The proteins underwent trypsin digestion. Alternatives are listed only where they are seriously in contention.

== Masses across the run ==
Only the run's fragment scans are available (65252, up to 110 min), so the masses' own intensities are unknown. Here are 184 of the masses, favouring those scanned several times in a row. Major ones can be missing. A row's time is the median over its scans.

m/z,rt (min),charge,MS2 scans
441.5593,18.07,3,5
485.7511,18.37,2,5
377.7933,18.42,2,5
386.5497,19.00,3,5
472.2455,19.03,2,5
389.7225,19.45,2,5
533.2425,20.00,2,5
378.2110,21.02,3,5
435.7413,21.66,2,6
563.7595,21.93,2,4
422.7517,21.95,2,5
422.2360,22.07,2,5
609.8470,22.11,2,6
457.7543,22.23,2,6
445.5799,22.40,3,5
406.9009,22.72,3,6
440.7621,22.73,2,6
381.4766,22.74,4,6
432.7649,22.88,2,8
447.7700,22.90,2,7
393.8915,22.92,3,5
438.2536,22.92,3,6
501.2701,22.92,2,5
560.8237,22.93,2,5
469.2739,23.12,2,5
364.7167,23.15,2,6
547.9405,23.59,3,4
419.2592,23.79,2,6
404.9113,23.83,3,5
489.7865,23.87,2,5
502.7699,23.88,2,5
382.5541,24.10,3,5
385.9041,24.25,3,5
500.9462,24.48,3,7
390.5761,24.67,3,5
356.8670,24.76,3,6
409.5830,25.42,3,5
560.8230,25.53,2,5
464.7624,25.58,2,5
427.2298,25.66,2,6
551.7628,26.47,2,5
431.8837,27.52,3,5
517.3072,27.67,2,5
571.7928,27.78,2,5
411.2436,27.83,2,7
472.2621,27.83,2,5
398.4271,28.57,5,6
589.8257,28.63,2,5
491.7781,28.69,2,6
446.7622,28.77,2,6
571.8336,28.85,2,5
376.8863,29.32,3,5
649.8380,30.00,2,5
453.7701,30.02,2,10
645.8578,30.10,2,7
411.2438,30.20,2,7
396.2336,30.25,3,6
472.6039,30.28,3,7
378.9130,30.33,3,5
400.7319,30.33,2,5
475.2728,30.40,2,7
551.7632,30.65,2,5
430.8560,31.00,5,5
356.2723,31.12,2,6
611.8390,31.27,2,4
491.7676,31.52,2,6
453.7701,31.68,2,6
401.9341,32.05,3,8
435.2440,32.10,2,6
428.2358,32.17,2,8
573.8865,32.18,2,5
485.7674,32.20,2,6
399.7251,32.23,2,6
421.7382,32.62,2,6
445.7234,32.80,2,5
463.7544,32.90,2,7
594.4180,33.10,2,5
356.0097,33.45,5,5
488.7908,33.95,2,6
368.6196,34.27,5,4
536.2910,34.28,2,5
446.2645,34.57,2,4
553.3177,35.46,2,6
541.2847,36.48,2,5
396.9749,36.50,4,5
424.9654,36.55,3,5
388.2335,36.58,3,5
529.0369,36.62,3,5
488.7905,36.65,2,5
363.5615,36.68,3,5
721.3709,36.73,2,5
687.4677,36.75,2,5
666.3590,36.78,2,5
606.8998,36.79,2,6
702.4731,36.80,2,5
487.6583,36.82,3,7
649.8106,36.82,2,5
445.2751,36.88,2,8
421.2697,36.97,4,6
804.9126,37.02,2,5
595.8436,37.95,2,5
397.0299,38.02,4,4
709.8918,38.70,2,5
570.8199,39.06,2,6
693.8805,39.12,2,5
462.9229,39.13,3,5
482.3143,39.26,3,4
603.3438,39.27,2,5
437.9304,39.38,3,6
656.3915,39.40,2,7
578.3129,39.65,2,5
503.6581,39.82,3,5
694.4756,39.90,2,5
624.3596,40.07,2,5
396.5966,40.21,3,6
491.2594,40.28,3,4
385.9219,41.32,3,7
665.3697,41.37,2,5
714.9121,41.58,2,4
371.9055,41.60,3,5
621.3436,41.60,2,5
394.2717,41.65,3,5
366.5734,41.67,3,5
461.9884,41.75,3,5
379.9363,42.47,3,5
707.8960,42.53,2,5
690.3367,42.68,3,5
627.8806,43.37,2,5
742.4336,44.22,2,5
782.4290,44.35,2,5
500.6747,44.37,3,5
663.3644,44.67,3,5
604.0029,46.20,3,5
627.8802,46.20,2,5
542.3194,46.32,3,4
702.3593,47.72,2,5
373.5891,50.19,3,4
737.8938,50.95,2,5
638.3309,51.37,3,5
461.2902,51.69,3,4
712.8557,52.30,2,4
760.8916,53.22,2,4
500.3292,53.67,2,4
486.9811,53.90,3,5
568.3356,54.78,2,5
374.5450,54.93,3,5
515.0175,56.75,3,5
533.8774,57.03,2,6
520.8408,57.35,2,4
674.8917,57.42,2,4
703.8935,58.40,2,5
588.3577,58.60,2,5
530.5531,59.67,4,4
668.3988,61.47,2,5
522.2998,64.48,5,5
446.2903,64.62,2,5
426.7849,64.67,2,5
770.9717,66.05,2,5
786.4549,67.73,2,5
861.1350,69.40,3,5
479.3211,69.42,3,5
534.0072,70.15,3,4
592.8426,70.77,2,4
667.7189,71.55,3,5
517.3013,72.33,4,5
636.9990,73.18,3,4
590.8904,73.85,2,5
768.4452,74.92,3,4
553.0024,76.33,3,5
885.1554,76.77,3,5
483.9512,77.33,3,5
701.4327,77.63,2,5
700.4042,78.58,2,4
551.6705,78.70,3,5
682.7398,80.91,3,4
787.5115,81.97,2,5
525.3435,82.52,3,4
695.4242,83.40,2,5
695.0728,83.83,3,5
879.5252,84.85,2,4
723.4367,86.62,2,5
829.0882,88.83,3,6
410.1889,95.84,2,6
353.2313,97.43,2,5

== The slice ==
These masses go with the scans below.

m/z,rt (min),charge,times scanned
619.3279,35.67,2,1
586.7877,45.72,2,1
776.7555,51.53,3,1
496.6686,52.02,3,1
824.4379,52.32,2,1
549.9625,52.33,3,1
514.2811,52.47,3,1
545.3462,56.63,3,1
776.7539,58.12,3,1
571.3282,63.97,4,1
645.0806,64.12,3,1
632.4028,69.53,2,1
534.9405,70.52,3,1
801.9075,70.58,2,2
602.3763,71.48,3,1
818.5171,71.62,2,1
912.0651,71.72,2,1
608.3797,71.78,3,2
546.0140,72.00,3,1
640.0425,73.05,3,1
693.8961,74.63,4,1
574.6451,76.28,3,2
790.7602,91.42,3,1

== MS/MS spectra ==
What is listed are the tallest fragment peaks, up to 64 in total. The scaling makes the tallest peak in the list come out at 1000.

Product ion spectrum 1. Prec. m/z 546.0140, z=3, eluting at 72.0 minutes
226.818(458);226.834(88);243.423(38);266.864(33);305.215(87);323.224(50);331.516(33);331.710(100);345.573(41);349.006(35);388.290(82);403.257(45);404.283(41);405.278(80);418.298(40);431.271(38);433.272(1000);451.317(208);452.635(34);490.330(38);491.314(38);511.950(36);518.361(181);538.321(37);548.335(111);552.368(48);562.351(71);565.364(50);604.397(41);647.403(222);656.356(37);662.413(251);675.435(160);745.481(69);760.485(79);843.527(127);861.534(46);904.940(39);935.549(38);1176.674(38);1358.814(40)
Matched peaks: 451.317 [y1]; 565.364 [y2]; 662.413 [y3]; 331.710 [y3^2]; 404.283 [b1]; 491.314 [b2]; 548.335 [b3]; 647.403 [b4]; 760.485 [b5]; 861.534 [b6]; 843.527 [b6-H2O]; 305.215 [whole tag]
Leading candidate: [TMTpro]-VSGVLTIPNK[TMTpro] - confident

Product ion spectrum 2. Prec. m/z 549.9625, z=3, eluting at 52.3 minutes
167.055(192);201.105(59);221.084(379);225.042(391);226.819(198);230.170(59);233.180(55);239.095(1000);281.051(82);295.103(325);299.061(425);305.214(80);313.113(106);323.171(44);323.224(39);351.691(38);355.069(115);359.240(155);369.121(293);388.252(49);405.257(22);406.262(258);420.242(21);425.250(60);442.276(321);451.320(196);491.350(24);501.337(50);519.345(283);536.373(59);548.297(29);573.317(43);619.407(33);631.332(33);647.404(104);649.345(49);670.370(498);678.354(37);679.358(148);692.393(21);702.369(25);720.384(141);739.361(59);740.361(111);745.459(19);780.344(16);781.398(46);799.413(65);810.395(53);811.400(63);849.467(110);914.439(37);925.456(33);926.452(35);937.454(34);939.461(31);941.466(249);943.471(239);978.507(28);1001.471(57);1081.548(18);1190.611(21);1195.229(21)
Matched peaks: 442.276 [y4]; 573.317 [y5]; 670.370 [y6]; 799.413 [y7]; 914.439 [y8]; 1001.471 [y9]; 406.262 [b1]; 519.345 [b2]; 647.404 [b3]; 849.467 [b5]; 978.507 [b6]; 425.250 [y4-NH3]; 781.398 [y7-H2O]; 501.337 [b2-H2O]; 491.350 [a2]; 619.407 [a3]; 305.214 [whole tag]
Leading candidate: [TMTpro]-TLQSDEPMPVAR - confident

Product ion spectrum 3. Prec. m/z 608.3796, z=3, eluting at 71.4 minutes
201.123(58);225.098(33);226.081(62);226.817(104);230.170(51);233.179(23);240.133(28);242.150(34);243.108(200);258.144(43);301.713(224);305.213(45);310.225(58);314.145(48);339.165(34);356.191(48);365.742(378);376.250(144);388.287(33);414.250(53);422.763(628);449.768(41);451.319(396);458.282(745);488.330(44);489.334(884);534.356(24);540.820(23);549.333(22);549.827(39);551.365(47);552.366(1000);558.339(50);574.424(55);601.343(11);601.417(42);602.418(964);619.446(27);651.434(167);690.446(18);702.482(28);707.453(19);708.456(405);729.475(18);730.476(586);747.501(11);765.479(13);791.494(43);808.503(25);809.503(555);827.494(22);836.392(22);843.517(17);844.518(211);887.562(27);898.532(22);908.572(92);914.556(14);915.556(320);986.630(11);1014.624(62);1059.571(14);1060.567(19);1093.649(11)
Matched peaks: 451.319 [y1]; 552.366 [y2]; 651.434 [y3]; 708.456 [y4]; 809.503 [y5]; 908.572 [y6]; 1093.649 [y8]; 376.250 [b1]; 489.334 [b2]; 602.418 [b3]; 730.476 [b4]; 844.518 [b5]; 915.556 [b6]; 1014.624 [b7]; 534.356 [y2-H2O]; 690.446 [y4-H2O]; 791.494 [y5-H2O]; 827.494 [b5-NH3]; 898.532 [b6-NH3]; 574.424 [a3]; 702.482 [a4]; 887.562 [a6]; 986.630 [a7]; 201.123 [VT internal]; 240.133 [VTG-H2O internal]; 242.150 [IQ internal]; 243.108 [QN internal]; 258.144 [VTG internal]; 314.145 [QNA internal]; 356.191 [IQN internal]; 305.213 [whole tag]
Leading candidate: [TMTpro]-ALIQNAVTGVTK[TMTpro] - confident

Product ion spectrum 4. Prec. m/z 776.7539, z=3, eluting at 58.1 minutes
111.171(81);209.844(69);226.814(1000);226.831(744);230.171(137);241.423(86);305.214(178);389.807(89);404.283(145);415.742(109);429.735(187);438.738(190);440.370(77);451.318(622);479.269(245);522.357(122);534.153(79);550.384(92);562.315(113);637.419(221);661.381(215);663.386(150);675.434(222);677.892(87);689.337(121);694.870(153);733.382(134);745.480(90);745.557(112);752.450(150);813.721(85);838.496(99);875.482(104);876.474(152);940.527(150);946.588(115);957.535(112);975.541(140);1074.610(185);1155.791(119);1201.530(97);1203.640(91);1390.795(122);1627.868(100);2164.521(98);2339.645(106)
Matched peaks: 451.318 [y1]; 550.384 [y2]; 637.419 [y3]; 752.450 [y4]; 940.527 [y6]; 562.315 [b2]; 661.381 [b3]; 876.474 [b5]; 975.541 [b6]; 1074.610 [b7]; 1203.640 [b8]; 957.535 [b6-H2O]; 305.214 [whole tag]
Leading candidate: [TMTpro]-Q[Deamidated]QVNTVVENASTDSVK[TMTpro] - likely; [TMTpro]-QQ[Deamidated]VNTVVENASTDSVK[TMTpro] - unlikely
Positional isomers that this scan does not fully resolve.

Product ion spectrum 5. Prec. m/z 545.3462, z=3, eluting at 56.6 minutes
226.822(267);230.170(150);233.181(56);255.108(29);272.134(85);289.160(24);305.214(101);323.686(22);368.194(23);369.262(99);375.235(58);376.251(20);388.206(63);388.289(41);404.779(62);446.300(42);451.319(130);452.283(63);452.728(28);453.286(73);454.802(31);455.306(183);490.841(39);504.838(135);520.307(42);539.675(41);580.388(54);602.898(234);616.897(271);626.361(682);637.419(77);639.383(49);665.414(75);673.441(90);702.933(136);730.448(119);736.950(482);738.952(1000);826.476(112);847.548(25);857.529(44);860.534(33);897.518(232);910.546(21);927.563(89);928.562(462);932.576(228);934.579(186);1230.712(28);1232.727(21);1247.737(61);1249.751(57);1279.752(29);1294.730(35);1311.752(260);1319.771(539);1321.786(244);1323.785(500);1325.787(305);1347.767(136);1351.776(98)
Matched peaks: 289.160 [y2]; 626.361 [y5]; 826.476 [y7]; 897.518 [y8]; 369.262 [b1^2]; 404.779 [b2^2]; 455.306 [b3^2]; 504.838 [b4^2]; 616.897 [b6^2]; 673.441 [b7^2]; 272.134 [y2-NH3]; 446.300 [b3-H2O^2]; 539.675 [prec-NH3^3]; 305.214 [whole tag]
Leading candidate: [TMTpro]-K[TMTpro]ATVE[Dehydrated]LLNR - probable

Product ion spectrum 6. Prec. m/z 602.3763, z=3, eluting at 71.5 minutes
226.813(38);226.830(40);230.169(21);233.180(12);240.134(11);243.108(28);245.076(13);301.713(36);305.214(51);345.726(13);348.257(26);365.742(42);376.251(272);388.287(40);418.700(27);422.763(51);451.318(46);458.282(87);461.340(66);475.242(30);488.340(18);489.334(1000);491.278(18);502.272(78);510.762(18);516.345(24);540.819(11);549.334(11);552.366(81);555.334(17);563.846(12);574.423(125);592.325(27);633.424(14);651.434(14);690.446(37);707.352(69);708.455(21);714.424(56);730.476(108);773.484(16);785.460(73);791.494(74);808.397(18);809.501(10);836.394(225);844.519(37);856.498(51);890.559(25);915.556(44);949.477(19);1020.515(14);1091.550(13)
Compared with scan 3, the neutral mass is about 18.01 Da lighter. Shared peaks include that scan's b2, b4, b5, b6, y1, y2, y3 and y4. Shifted by that mass: scan 3's y5 to 791.494, y6 to 890.559.
Matched peaks: 451.318 [y1]; 552.366 [y2]; 651.434 [y3]; 708.455 [y4]; 791.494 [y5]; 890.559 [y6]; 376.251 [b1]; 489.334 [b2]; 730.476 [b4]; 844.519 [b5]; 915.556 [b6]; 633.424 [y3-H2O]; 690.446 [y4-H2O]; 345.726 [y4-H2O^2]; 773.484 [y5-H2O]; 348.257 [a1]; 461.340 [a2]; 574.423 [a3]; 240.134 [VT[Dehydrated]G internal]; 243.108 [QN internal]; 305.214 [whole tag]
Leading candidate: [TMTpro]-ALIQNAVT[Dehydrated]GVTK[TMTpro] - probable

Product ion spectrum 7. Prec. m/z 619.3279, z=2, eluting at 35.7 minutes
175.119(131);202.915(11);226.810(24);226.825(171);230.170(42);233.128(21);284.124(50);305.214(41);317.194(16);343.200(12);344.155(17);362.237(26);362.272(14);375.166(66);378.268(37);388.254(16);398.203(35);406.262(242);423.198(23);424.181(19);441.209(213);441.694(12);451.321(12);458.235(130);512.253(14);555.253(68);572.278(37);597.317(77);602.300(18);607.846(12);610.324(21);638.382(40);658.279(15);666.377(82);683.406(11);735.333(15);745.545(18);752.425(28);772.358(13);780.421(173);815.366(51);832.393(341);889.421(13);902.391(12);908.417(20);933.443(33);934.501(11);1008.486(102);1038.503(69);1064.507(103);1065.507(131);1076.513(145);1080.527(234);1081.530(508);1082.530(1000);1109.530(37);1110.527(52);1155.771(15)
Matched peaks: 175.119 [y1]; 458.235 [y4]; 572.278 [y5]; 832.393 [y7]; 406.262 [b1]; 666.377 [b3]; 780.421 [b4]; 934.501 [b6]; 344.155 [y3-NH3]; 441.209 [y4-NH3]; 555.253 [y5-NH3]; 815.366 [y7-NH3]; 378.268 [a1]; 638.382 [a3]; 752.425 [a4]; 610.324 [prec-H2O^2]; 284.124 [PGE internal]; 375.166 [PYN internal]; 658.279 [PYNPGE internal]; 305.214 [whole tag]
Leading candidate: [TMTpro]-TPYNPGER - confident

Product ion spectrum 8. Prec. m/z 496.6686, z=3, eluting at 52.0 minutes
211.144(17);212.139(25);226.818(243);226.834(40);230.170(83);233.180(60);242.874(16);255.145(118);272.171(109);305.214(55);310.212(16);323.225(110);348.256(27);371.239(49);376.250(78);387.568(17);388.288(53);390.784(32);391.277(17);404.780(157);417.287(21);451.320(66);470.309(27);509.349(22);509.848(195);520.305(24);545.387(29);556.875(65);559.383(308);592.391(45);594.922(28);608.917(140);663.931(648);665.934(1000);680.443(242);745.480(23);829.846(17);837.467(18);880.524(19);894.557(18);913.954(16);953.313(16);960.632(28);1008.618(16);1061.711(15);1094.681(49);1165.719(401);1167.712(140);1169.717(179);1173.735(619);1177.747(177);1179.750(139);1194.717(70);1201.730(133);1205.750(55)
Matched peaks: 272.171 [y2]; 371.239 [y3]; 470.309 [y4]; 680.443 [y6]; 556.875 [y7^2]; 376.250 [b1]; 404.780 [b2^2]; 509.848 [b4^2]; 559.383 [b5^2]; 608.917 [b6^2]; 255.145 [y2-NH3]; 348.256 [a1]; 310.212 [PIV internal]; 305.214 [whole tag]
Leading candidate: [TMTpro]-AK[TMTpro]PIVVPR - confident

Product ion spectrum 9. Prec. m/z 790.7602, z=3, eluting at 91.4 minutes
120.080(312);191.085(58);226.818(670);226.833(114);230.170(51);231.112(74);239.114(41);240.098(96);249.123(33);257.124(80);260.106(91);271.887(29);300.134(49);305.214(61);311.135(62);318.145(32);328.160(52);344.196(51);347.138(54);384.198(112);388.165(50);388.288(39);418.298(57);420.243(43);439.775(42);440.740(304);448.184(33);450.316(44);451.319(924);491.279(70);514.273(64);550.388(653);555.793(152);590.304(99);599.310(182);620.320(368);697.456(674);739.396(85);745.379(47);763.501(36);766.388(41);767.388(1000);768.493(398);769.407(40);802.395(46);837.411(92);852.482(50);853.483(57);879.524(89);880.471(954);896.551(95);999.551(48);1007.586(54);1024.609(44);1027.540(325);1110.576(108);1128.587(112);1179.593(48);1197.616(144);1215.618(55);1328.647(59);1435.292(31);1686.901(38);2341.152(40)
Matched peaks: 451.319 [y1]; 550.388 [y2]; 697.456 [y3]; 768.493 [y4]; 896.551 [y5]; 1024.609 [y6]; 420.243 [b1]; 491.279 [b2]; 620.320 [b3]; 767.388 [b4]; 880.471 [b5]; 1027.540 [b6]; 1128.587 [b7]; 1215.618 [b8]; 879.524 [y5-NH3]; 1007.586 [y6-NH3]; 1110.576 [b7-H2O]; 1197.616 [b8-H2O]; 1328.647 [b9-H2O]; 739.396 [a4]; 852.482 [a5]; 999.551 [a6]; 231.112 [FT-H2O internal]; 249.123 [FT internal]; 257.124 [QQ internal]; 260.106 [MQ internal]; 328.160 [QQA internal]; 347.138 [SMQ internal]; 388.165 [MQQ internal]; 448.184 [TSMQ internal]; 120.080 [immonium F]; 305.214 [whole tag]
Leading candidate: [TMTpro]-DAEFLFTSMQQAFVK[TMTpro] - confident

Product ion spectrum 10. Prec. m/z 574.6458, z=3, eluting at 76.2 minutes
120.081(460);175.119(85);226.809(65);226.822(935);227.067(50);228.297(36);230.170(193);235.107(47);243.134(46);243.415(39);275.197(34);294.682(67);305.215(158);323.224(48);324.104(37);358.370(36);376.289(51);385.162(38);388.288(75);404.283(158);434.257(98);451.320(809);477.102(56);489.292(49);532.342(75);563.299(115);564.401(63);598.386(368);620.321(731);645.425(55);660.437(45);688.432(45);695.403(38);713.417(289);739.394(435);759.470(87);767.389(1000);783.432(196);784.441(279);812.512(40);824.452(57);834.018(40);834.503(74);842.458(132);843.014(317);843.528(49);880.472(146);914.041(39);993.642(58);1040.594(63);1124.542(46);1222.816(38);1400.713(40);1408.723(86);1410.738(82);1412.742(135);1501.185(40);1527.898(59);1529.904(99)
Matched peaks: 451.320 [y1]; 598.386 [y2]; 713.417 [y3]; 842.458 [y4]; 434.257 [b1]; 563.299 [b2]; 620.321 [b3]; 767.389 [b4]; 880.472 [b5]; 1124.542 [b7]; 695.403 [y3-H2O]; 824.452 [y4-H2O]; 739.394 [a4]; 243.134 [IE internal]; 120.081 [immonium F]; 305.215 [whole tag]
Leading candidate: [TMTpro]-EEGFIEDFK[TMTpro] - confident

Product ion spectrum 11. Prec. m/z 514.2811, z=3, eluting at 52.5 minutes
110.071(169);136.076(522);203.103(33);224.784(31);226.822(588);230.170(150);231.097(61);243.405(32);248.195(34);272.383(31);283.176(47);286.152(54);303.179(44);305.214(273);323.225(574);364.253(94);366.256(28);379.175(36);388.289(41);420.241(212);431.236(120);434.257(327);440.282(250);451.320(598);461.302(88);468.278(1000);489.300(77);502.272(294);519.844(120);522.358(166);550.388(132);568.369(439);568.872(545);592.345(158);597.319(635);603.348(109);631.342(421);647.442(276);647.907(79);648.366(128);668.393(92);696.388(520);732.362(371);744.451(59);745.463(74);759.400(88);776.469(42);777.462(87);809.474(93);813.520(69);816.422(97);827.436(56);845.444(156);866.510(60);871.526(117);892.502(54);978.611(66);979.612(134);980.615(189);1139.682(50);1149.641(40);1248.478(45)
Matched peaks: 303.179 [y2]; 431.236 [y3]; 502.272 [y4]; 732.362 [y6]; 845.444 [y7]; 434.257 [b1]; 597.319 [b2]; 696.388 [b3]; 809.474 [b4]; 286.152 [y2-NH3]; 827.436 [y7-H2O]; 892.502 [b5-H2O]; 668.393 [a3]; 136.076 [immonium Y]; 305.214 [whole tag]
Leading candidate: [TMTpro]-EYVLTEAQQR - confident

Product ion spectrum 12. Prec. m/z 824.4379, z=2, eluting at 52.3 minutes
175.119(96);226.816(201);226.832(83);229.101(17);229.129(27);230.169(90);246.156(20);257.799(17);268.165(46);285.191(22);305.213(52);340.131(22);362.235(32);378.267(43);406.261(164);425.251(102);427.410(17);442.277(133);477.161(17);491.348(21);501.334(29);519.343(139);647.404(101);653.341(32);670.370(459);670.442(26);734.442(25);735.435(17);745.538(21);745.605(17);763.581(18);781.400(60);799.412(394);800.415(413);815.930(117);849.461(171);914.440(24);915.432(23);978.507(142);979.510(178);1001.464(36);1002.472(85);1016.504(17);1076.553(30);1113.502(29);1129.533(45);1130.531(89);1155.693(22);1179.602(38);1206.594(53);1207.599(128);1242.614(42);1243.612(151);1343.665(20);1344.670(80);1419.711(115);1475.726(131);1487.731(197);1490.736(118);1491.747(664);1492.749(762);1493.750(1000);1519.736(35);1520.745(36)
Same neutral mass as scan 2, at another charge and at about the same time. Shared peaks include scan 2's b3, b5, b6, y4, y6, y7, y8 and y9.
Matched peaks: 175.119 [y1]; 246.156 [y2]; 442.277 [y4]; 670.370 [y6]; 799.412 [y7]; 914.440 [y8]; 1001.464 [y9]; 1129.533 [y10]; 1242.614 [y11]; 406.261 [b1]; 519.343 [b2]; 647.404 [b3]; 734.442 [b4]; 849.461 [b5]; 978.507 [b6]; 1206.594 [b8]; 229.129 [y2-NH3]; 425.251 [y4-NH3]; 653.341 [y6-NH3]; 781.400 [y7-H2O]; 501.334 [b2-H2O]; 378.267 [a1]; 491.348 [a2]; 815.930 [prec-NH3^2]; 268.165 [PVA internal]; 305.213 [whole tag]
Leading candidate: [TMTpro]-TLQSDEPMPVAR - confident

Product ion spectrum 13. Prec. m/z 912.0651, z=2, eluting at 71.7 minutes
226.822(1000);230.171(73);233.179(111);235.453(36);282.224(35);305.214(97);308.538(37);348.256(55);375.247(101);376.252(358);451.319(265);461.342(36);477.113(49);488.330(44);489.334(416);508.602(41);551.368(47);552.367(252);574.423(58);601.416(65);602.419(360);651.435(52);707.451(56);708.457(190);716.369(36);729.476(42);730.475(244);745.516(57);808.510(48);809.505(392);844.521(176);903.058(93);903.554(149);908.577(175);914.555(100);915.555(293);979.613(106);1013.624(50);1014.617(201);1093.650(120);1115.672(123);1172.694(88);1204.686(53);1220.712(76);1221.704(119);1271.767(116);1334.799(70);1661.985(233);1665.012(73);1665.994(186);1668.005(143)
The same neutral mass as scan 3, at another charge and at about the same time. The peaks in common include scan 3's b7, y1, y2, y3, y4, y5, y6 and y8.
Matched peaks: 451.319 [y1]; 552.367 [y2]; 651.435 [y3]; 708.457 [y4]; 809.505 [y5]; 908.577 [y6]; 979.613 [y7]; 1093.650 [y8]; 1221.704 [y9]; 1334.799 [y10]; 376.252 [b1]; 489.334 [b2]; 602.419 [b3]; 730.475 [b4]; 844.521 [b5]; 915.555 [b6]; 1014.617 [b7]; 1115.672 [b8]; 1172.694 [b9]; 1271.767 [b10]; 1204.686 [y9-NH3]; 348.256 [a1]; 461.342 [a2]; 574.423 [a3]; 903.058 [prec-H2O^2]; 903.554 [prec-NH3^2]; 305.214 [whole tag]
Leading candidate: [TMTpro]-ALIQNAVTGVTK[TMTpro] - confident

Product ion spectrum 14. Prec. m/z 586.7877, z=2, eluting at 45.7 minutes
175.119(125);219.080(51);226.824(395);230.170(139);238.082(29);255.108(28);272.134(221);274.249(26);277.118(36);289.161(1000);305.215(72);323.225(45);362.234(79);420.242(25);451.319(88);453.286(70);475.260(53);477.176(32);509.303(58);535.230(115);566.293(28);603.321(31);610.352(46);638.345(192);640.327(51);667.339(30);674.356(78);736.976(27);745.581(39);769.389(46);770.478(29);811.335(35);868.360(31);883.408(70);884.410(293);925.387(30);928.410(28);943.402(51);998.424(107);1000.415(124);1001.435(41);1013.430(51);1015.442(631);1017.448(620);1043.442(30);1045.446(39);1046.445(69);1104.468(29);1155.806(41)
Matched peaks: 175.119 [y1]; 289.161 [y2]; 535.230 [y4]; 811.335 [y6]; 362.234 [b1]; 509.303 [b2]; 638.345 [b3]; 769.389 [b4]; 884.410 [b5]; 272.134 [y2-NH3]; 610.352 [a3]; 305.215 [whole tag]
Leading candidate: [TMTpro]-GFEMDNR - confident

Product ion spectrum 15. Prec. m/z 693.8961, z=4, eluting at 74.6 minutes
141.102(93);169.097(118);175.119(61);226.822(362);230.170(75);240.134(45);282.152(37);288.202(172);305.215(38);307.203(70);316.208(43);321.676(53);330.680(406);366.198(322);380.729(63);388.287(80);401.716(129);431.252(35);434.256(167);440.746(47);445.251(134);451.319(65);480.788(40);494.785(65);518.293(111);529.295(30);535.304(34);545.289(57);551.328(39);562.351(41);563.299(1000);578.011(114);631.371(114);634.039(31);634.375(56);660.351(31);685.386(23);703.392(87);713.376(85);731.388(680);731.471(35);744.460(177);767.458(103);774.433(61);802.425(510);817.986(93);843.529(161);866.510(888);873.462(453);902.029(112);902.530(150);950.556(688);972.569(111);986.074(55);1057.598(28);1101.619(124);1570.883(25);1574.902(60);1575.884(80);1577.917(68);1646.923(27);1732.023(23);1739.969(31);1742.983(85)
Matched peaks: 175.119 [y1]; 288.202 [y2]; 518.293 [y4]; 631.371 [y5]; 744.460 [y6]; 843.529 [y7]; 972.569 [y8]; 1101.619 [y9]; 767.458 [y10^2]; 817.986 [y11^2]; 1732.023 [y12]; 866.510 [y12^2]; 578.011 [y12^3]; 902.029 [y13^2]; 950.556 [y14^2]; 634.039 [y14^3]; 986.074 [y15^2]; 434.256 [b1]; 563.299 [b2]; 660.351 [b3]; 731.388 [b4]; 802.425 [b5]; 873.462 [b6]; 545.289 [b2-H2O]; 713.376 [b4-H2O]; 535.304 [a2]; 703.392 [a4]; 774.433 [a5]; 141.102 [PA-CO internal]; 169.097 [PA internal]; 240.134 [PAA internal]; 562.351 [K[TMTpro]E internal]; 305.215 [whole tag]; 634.375 [y14^3 isotope]; 902.530 [y13^2 isotope]
Leading candidate: [TMTpro]-EEPAAAPAPTK[TMTpro]EEVLLTEIR - confident

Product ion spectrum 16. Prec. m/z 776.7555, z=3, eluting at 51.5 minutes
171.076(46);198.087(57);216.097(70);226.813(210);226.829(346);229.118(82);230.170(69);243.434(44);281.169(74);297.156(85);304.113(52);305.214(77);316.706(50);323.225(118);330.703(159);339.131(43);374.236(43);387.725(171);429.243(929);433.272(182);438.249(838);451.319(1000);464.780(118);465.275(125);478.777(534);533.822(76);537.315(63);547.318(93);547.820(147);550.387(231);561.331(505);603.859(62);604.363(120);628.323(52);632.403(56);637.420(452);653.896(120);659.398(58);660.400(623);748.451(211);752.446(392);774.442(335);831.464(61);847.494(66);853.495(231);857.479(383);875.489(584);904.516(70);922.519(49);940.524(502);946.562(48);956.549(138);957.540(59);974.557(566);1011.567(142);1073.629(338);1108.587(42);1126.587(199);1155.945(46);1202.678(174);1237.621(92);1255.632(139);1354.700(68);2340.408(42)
Matched peaks: 451.319 [y1]; 550.387 [y2]; 637.420 [y3]; 752.446 [y4]; 853.495 [y5]; 940.524 [y6]; 1011.567 [y7]; 1126.587 [y8]; 1255.632 [y9]; 628.323 [y9^2]; 1354.700 [y10]; 433.272 [b1]; 561.331 [b2]; 660.400 [b3]; 774.442 [b4]; 875.489 [b5]; 974.557 [b6]; 1073.629 [b7]; 1202.678 [b8]; 922.519 [y6-H2O]; 1108.587 [y8-H2O]; 1237.621 [y9-H2O]; 857.479 [b5-H2O]; 956.549 [b6-H2O]; 957.540 [b6-NH3]; 632.403 [a3]; 847.494 [a5]; 946.562 [a6]; 198.087 [NT-H2O internal]; 216.097 [NT internal]; 229.118 [VE internal]; 304.113 [STD internal]; 305.214 [whole tag]
Leading candidate: [TMTpro]-QQVNTVVEN[Deamidated]ASTDSVK[TMTpro] - confident

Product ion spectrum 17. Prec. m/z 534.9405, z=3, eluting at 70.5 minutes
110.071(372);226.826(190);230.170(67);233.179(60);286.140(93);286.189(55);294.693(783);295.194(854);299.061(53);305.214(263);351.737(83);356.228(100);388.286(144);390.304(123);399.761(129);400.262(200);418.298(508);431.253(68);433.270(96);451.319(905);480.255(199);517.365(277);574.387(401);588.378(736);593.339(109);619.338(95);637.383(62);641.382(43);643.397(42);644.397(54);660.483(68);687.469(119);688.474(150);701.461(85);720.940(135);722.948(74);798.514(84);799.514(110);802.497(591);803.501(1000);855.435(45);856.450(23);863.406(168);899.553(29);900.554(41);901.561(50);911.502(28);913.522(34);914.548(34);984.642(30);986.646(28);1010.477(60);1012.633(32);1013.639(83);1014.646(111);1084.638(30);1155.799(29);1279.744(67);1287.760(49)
Matched peaks: 480.255 [y4]; 593.339 [y5]; 855.435 [y7]; 433.270 [b1]; 619.338 [b3]; 863.406 [b5]; 1010.477 [b6]; 305.214 [whole tag]
Leading candidate: [TMTpro]-QGEEDFLAFSR - probable
Further peaks fit a co-eluting peptide: [TMTpro]-LVGLDPIHK[TMTpro], charge 3, m/z 534.01; its peaks: 451.319 [y1]; 517.365 [b2]; 574.387 [b3]; 588.378 [y2]; 687.469 [b4]; 701.461 [y3]; 798.514 [y4]; 802.497 [b5]; 899.553 [b6]; 1012.633 [b7]

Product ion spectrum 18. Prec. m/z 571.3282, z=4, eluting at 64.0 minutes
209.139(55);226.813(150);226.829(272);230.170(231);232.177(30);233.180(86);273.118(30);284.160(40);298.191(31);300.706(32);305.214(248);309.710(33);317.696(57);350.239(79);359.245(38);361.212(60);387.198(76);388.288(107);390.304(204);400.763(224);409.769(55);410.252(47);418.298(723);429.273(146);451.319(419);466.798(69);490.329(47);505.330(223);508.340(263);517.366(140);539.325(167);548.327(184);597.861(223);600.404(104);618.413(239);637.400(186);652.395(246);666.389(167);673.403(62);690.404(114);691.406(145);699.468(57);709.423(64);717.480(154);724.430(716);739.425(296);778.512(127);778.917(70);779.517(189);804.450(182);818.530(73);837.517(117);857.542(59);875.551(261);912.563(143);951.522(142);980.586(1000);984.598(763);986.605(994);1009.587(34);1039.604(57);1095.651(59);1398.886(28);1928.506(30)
Matched peaks: 387.198 [y3]; 410.252 [y4^2]; 466.798 [y5^2]; 1095.651 [y6]; 548.327 [y6^2]; 597.861 [y7^2]; 666.389 [y8^2]; 418.298 [b1]; 690.404 [b4]; 804.450 [b5]; 951.522 [b6]; 273.118 [y2-NH3]; 539.325 [y6-H2O^2]; 390.304 [a1]; 305.214 [whole tag]
Leading candidate: [TMTpro]-LTGNNFHVYLK[TMTpro]PDR - confident
Further peaks fit a co-eluting peptide: [TMTpro]-LVTVTGVSGSGK[TMTpro], charge 3, m/z 571.68; its peaks: 451.319 [y1]; 508.340 [y2]; 517.366 [b2]; 618.413 [b3]; 652.395 [y4]; 717.480 [b4]; 739.425 [y5]; 818.530 [b5]; 875.551 [b6]

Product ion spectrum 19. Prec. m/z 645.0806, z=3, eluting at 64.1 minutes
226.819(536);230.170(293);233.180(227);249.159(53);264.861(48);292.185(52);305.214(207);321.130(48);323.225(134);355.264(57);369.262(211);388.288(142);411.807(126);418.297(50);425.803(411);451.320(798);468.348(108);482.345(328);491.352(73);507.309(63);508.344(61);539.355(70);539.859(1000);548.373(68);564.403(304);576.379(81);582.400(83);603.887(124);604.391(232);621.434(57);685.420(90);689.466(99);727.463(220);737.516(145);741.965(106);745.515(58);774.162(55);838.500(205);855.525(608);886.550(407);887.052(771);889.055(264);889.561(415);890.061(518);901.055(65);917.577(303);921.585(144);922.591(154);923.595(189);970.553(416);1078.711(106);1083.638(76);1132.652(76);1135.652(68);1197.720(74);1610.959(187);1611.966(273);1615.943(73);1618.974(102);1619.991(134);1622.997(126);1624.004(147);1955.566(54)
Matched peaks: 451.320 [y1]; 564.403 [y2]; 727.463 [y3]; 855.525 [y4]; 970.553 [y5]; 1083.638 [y6]; 737.516 [b1]; 369.262 [b1^2]; 425.803 [b2^2]; 482.345 [b3^2]; 1078.711 [b4]; 539.859 [b4^2]; 603.887 [b5^2]; 685.420 [b6^2]; 741.965 [b7^2]; 838.500 [y4-NH3]; 305.214 [whole tag]
Leading candidate: [TMTpro]-K[TMTpro]LIN[Deamidated]QYLK[TMTpro] - confident

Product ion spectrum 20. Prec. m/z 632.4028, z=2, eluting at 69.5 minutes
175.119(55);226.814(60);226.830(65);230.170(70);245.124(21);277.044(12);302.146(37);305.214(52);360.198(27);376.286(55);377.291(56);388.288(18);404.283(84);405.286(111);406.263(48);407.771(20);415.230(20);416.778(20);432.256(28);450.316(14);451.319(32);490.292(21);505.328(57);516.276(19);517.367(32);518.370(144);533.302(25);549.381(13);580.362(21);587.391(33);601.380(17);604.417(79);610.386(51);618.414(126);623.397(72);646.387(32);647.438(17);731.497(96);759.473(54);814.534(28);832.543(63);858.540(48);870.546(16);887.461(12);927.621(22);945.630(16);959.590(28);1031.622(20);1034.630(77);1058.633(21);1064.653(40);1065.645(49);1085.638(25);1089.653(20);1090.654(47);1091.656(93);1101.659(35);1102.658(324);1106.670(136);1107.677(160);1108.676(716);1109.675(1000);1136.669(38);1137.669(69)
Matched peaks: 175.119 [y1]; 432.256 [y4]; 533.302 [y5]; 646.387 [y6]; 759.473 [y7]; 858.540 [y8]; 406.263 [b1]; 505.328 [b2]; 618.414 [b3]; 731.497 [b4]; 832.543 [b5]; 945.630 [b6]; 245.124 [y2-NH3]; 302.146 [y3-NH3]; 415.230 [y4-NH3]; 516.276 [y5-NH3]; 814.534 [b5-H2O]; 927.621 [b6-H2O]; 623.397 [prec-H2O^2]; 305.214 [whole tag]
Leading candidate: [TMTpro]-TVLITLGSR - confident

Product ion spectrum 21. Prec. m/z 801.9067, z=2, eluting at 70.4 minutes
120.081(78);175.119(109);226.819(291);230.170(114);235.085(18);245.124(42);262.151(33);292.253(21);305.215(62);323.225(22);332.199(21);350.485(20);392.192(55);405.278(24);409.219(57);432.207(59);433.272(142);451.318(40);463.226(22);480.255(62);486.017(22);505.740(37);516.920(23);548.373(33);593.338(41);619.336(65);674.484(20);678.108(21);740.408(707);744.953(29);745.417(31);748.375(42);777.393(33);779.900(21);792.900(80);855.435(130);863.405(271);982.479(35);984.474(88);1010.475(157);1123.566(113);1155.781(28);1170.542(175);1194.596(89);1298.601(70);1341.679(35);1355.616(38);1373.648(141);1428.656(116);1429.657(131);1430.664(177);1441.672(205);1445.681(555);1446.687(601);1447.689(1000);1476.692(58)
Same neutral mass as scan 17, in a different charge state and at about the same time. Recurring here: scan 17's b1, b3, b5, b6, y4, y5 and y7.
Matched peaks: 175.119 [y1]; 262.151 [y2]; 409.219 [y3]; 480.255 [y4]; 593.338 [y5]; 740.408 [y6]; 855.435 [y7]; 984.474 [y8]; 1170.542 [y10]; 433.272 [b1]; 619.336 [b3]; 748.375 [b4]; 863.405 [b5]; 1010.475 [b6]; 1123.566 [b7]; 1194.596 [b8]; 245.124 [y2-NH3]; 392.192 [y3-NH3]; 463.226 [y4-NH3]; 405.278 [a1]; 982.479 [a6]; 792.900 [prec-H2O^2]; 332.199 [FLA internal]; 120.081 [immonium F]; 305.215 [whole tag]
Leading candidate: [TMTpro]-QGEEDFLAFSR - confident

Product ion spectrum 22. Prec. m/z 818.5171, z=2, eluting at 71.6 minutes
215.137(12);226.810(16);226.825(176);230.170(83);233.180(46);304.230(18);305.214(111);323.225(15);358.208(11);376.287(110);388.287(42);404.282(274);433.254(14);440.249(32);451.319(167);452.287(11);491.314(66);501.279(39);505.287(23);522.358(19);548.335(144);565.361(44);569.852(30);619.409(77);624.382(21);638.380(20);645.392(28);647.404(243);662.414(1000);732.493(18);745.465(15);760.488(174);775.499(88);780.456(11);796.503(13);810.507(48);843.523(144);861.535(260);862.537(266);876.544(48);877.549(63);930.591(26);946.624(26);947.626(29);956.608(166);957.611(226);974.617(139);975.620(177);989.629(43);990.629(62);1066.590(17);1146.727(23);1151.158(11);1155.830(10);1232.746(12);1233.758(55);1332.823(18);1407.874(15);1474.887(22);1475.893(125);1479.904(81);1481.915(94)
Same neutral mass as scan 1, at another charge and at about the same time. The peaks in common include scan 1's b2, b3, b4, b5, b6, y1, y2 and y3.
Matched peaks: 451.319 [y1]; 565.361 [y2]; 662.414 [y3]; 775.499 [y4]; 876.544 [y5]; 989.629 [y6]; 1232.746 [y9]; 404.282 [b1]; 491.314 [b2]; 548.335 [b3]; 647.404 [b4]; 760.488 [b5]; 861.535 [b6]; 974.617 [b7]; 645.392 [y3-NH3]; 843.523 [b6-H2O]; 956.608 [b7-H2O]; 376.287 [a1]; 619.409 [a4]; 732.493 [a5]; 946.624 [a7]; 215.137 [LT internal]; 305.214 [whole tag]; 862.537 [b6 isotope]; 947.626 [a7 isotope]
Leading candidate: [TMTpro]-VSGVLTIPNK[TMTpro] - confident

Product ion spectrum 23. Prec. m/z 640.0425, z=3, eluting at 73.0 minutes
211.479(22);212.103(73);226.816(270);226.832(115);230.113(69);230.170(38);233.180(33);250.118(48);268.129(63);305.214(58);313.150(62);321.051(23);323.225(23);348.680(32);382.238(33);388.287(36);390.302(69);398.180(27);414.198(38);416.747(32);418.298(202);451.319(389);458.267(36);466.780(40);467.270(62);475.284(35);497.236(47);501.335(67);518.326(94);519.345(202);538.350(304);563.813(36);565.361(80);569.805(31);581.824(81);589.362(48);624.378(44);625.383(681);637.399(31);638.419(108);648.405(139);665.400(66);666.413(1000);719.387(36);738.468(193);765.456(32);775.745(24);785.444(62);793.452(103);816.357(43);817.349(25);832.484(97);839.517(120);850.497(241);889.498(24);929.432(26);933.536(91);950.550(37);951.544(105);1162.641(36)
Matched peaks: 451.319 [y1]; 538.350 [y2]; 625.383 [y3]; 738.468 [y4]; 839.517 [y5]; 418.298 [b1]; 519.345 [b2]; 666.413 [b3]; 850.497 [b5]; 951.544 [b6]; 950.550 [y6-NH3]; 475.284 [y6-H2O^2]; 501.335 [b2-H2O]; 648.405 [b3-H2O]; 832.484 [b5-H2O]; 933.536 [b6-H2O]; 1162.641 [b8-H2O]; 390.302 [a1]; 638.419 [a3]; 212.103 [TQ-H2O internal]; 230.113 [TQ internal]; 414.198 [PSTQ internal]; 305.214 [whole tag]
Leading candidate: [TMTpro]-ITFPSTQTLSSK[TMTpro] - confident

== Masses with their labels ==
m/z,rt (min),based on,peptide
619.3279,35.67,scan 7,[TMTpro]-TPYNPGER
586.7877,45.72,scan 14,[TMTpro]-GFEMDNR
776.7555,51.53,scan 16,[TMTpro]-QQVNTVVEN[Deamidated]ASTDSVK[TMTpro]
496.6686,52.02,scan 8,[TMTpro]-AK[TMTpro]PIVVPR
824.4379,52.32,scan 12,[TMTpro]-TLQSDEPMPVAR
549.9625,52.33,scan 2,[TMTpro]-TLQSDEPMPVAR
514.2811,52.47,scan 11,[TMTpro]-EYVLTEAQQR
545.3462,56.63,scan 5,[TMTpro]-K[TMTpro]ATVE[Dehydrated]LLNR
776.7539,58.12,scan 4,[TMTpro]-Q[Deamidated]QVNTVVENASTDSVK[TMTpro] (site uncertain)
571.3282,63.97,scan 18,[TMTpro]-LTGNNFHVYLK[TMTpro]PDR
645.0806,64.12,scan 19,[TMTpro]-K[TMTpro]LIN[Deamidated]QYLK[TMTpro]
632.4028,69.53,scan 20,[TMTpro]-TVLITLGSR
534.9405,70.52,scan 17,[TMTpro]-QGEEDFLAFSR
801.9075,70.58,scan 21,[TMTpro]-QGEEDFLAFSR
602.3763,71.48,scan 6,[TMTpro]-ALIQNAVT[Dehydrated]GVTK[TMTpro]
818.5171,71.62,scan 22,[TMTpro]-VSGVLTIPNK[TMTpro]
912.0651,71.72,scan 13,[TMTpro]-ALIQNAVTGVTK[TMTpro]
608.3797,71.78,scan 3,[TMTpro]-ALIQNAVTGVTK[TMTpro]
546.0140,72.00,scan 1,[TMTpro]-VSGVLTIPNK[TMTpro]
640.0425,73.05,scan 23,[TMTpro]-ITFPSTQTLSSK[TMTpro]
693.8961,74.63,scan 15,[TMTpro]-EEPAAAPAPTK[TMTpro]EEVLLTEIR
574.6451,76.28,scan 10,[TMTpro]-EEGFIEDFK[TMTpro]
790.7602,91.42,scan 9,[TMTpro]-DAEFLFTSMQQAFVK[TMTpro]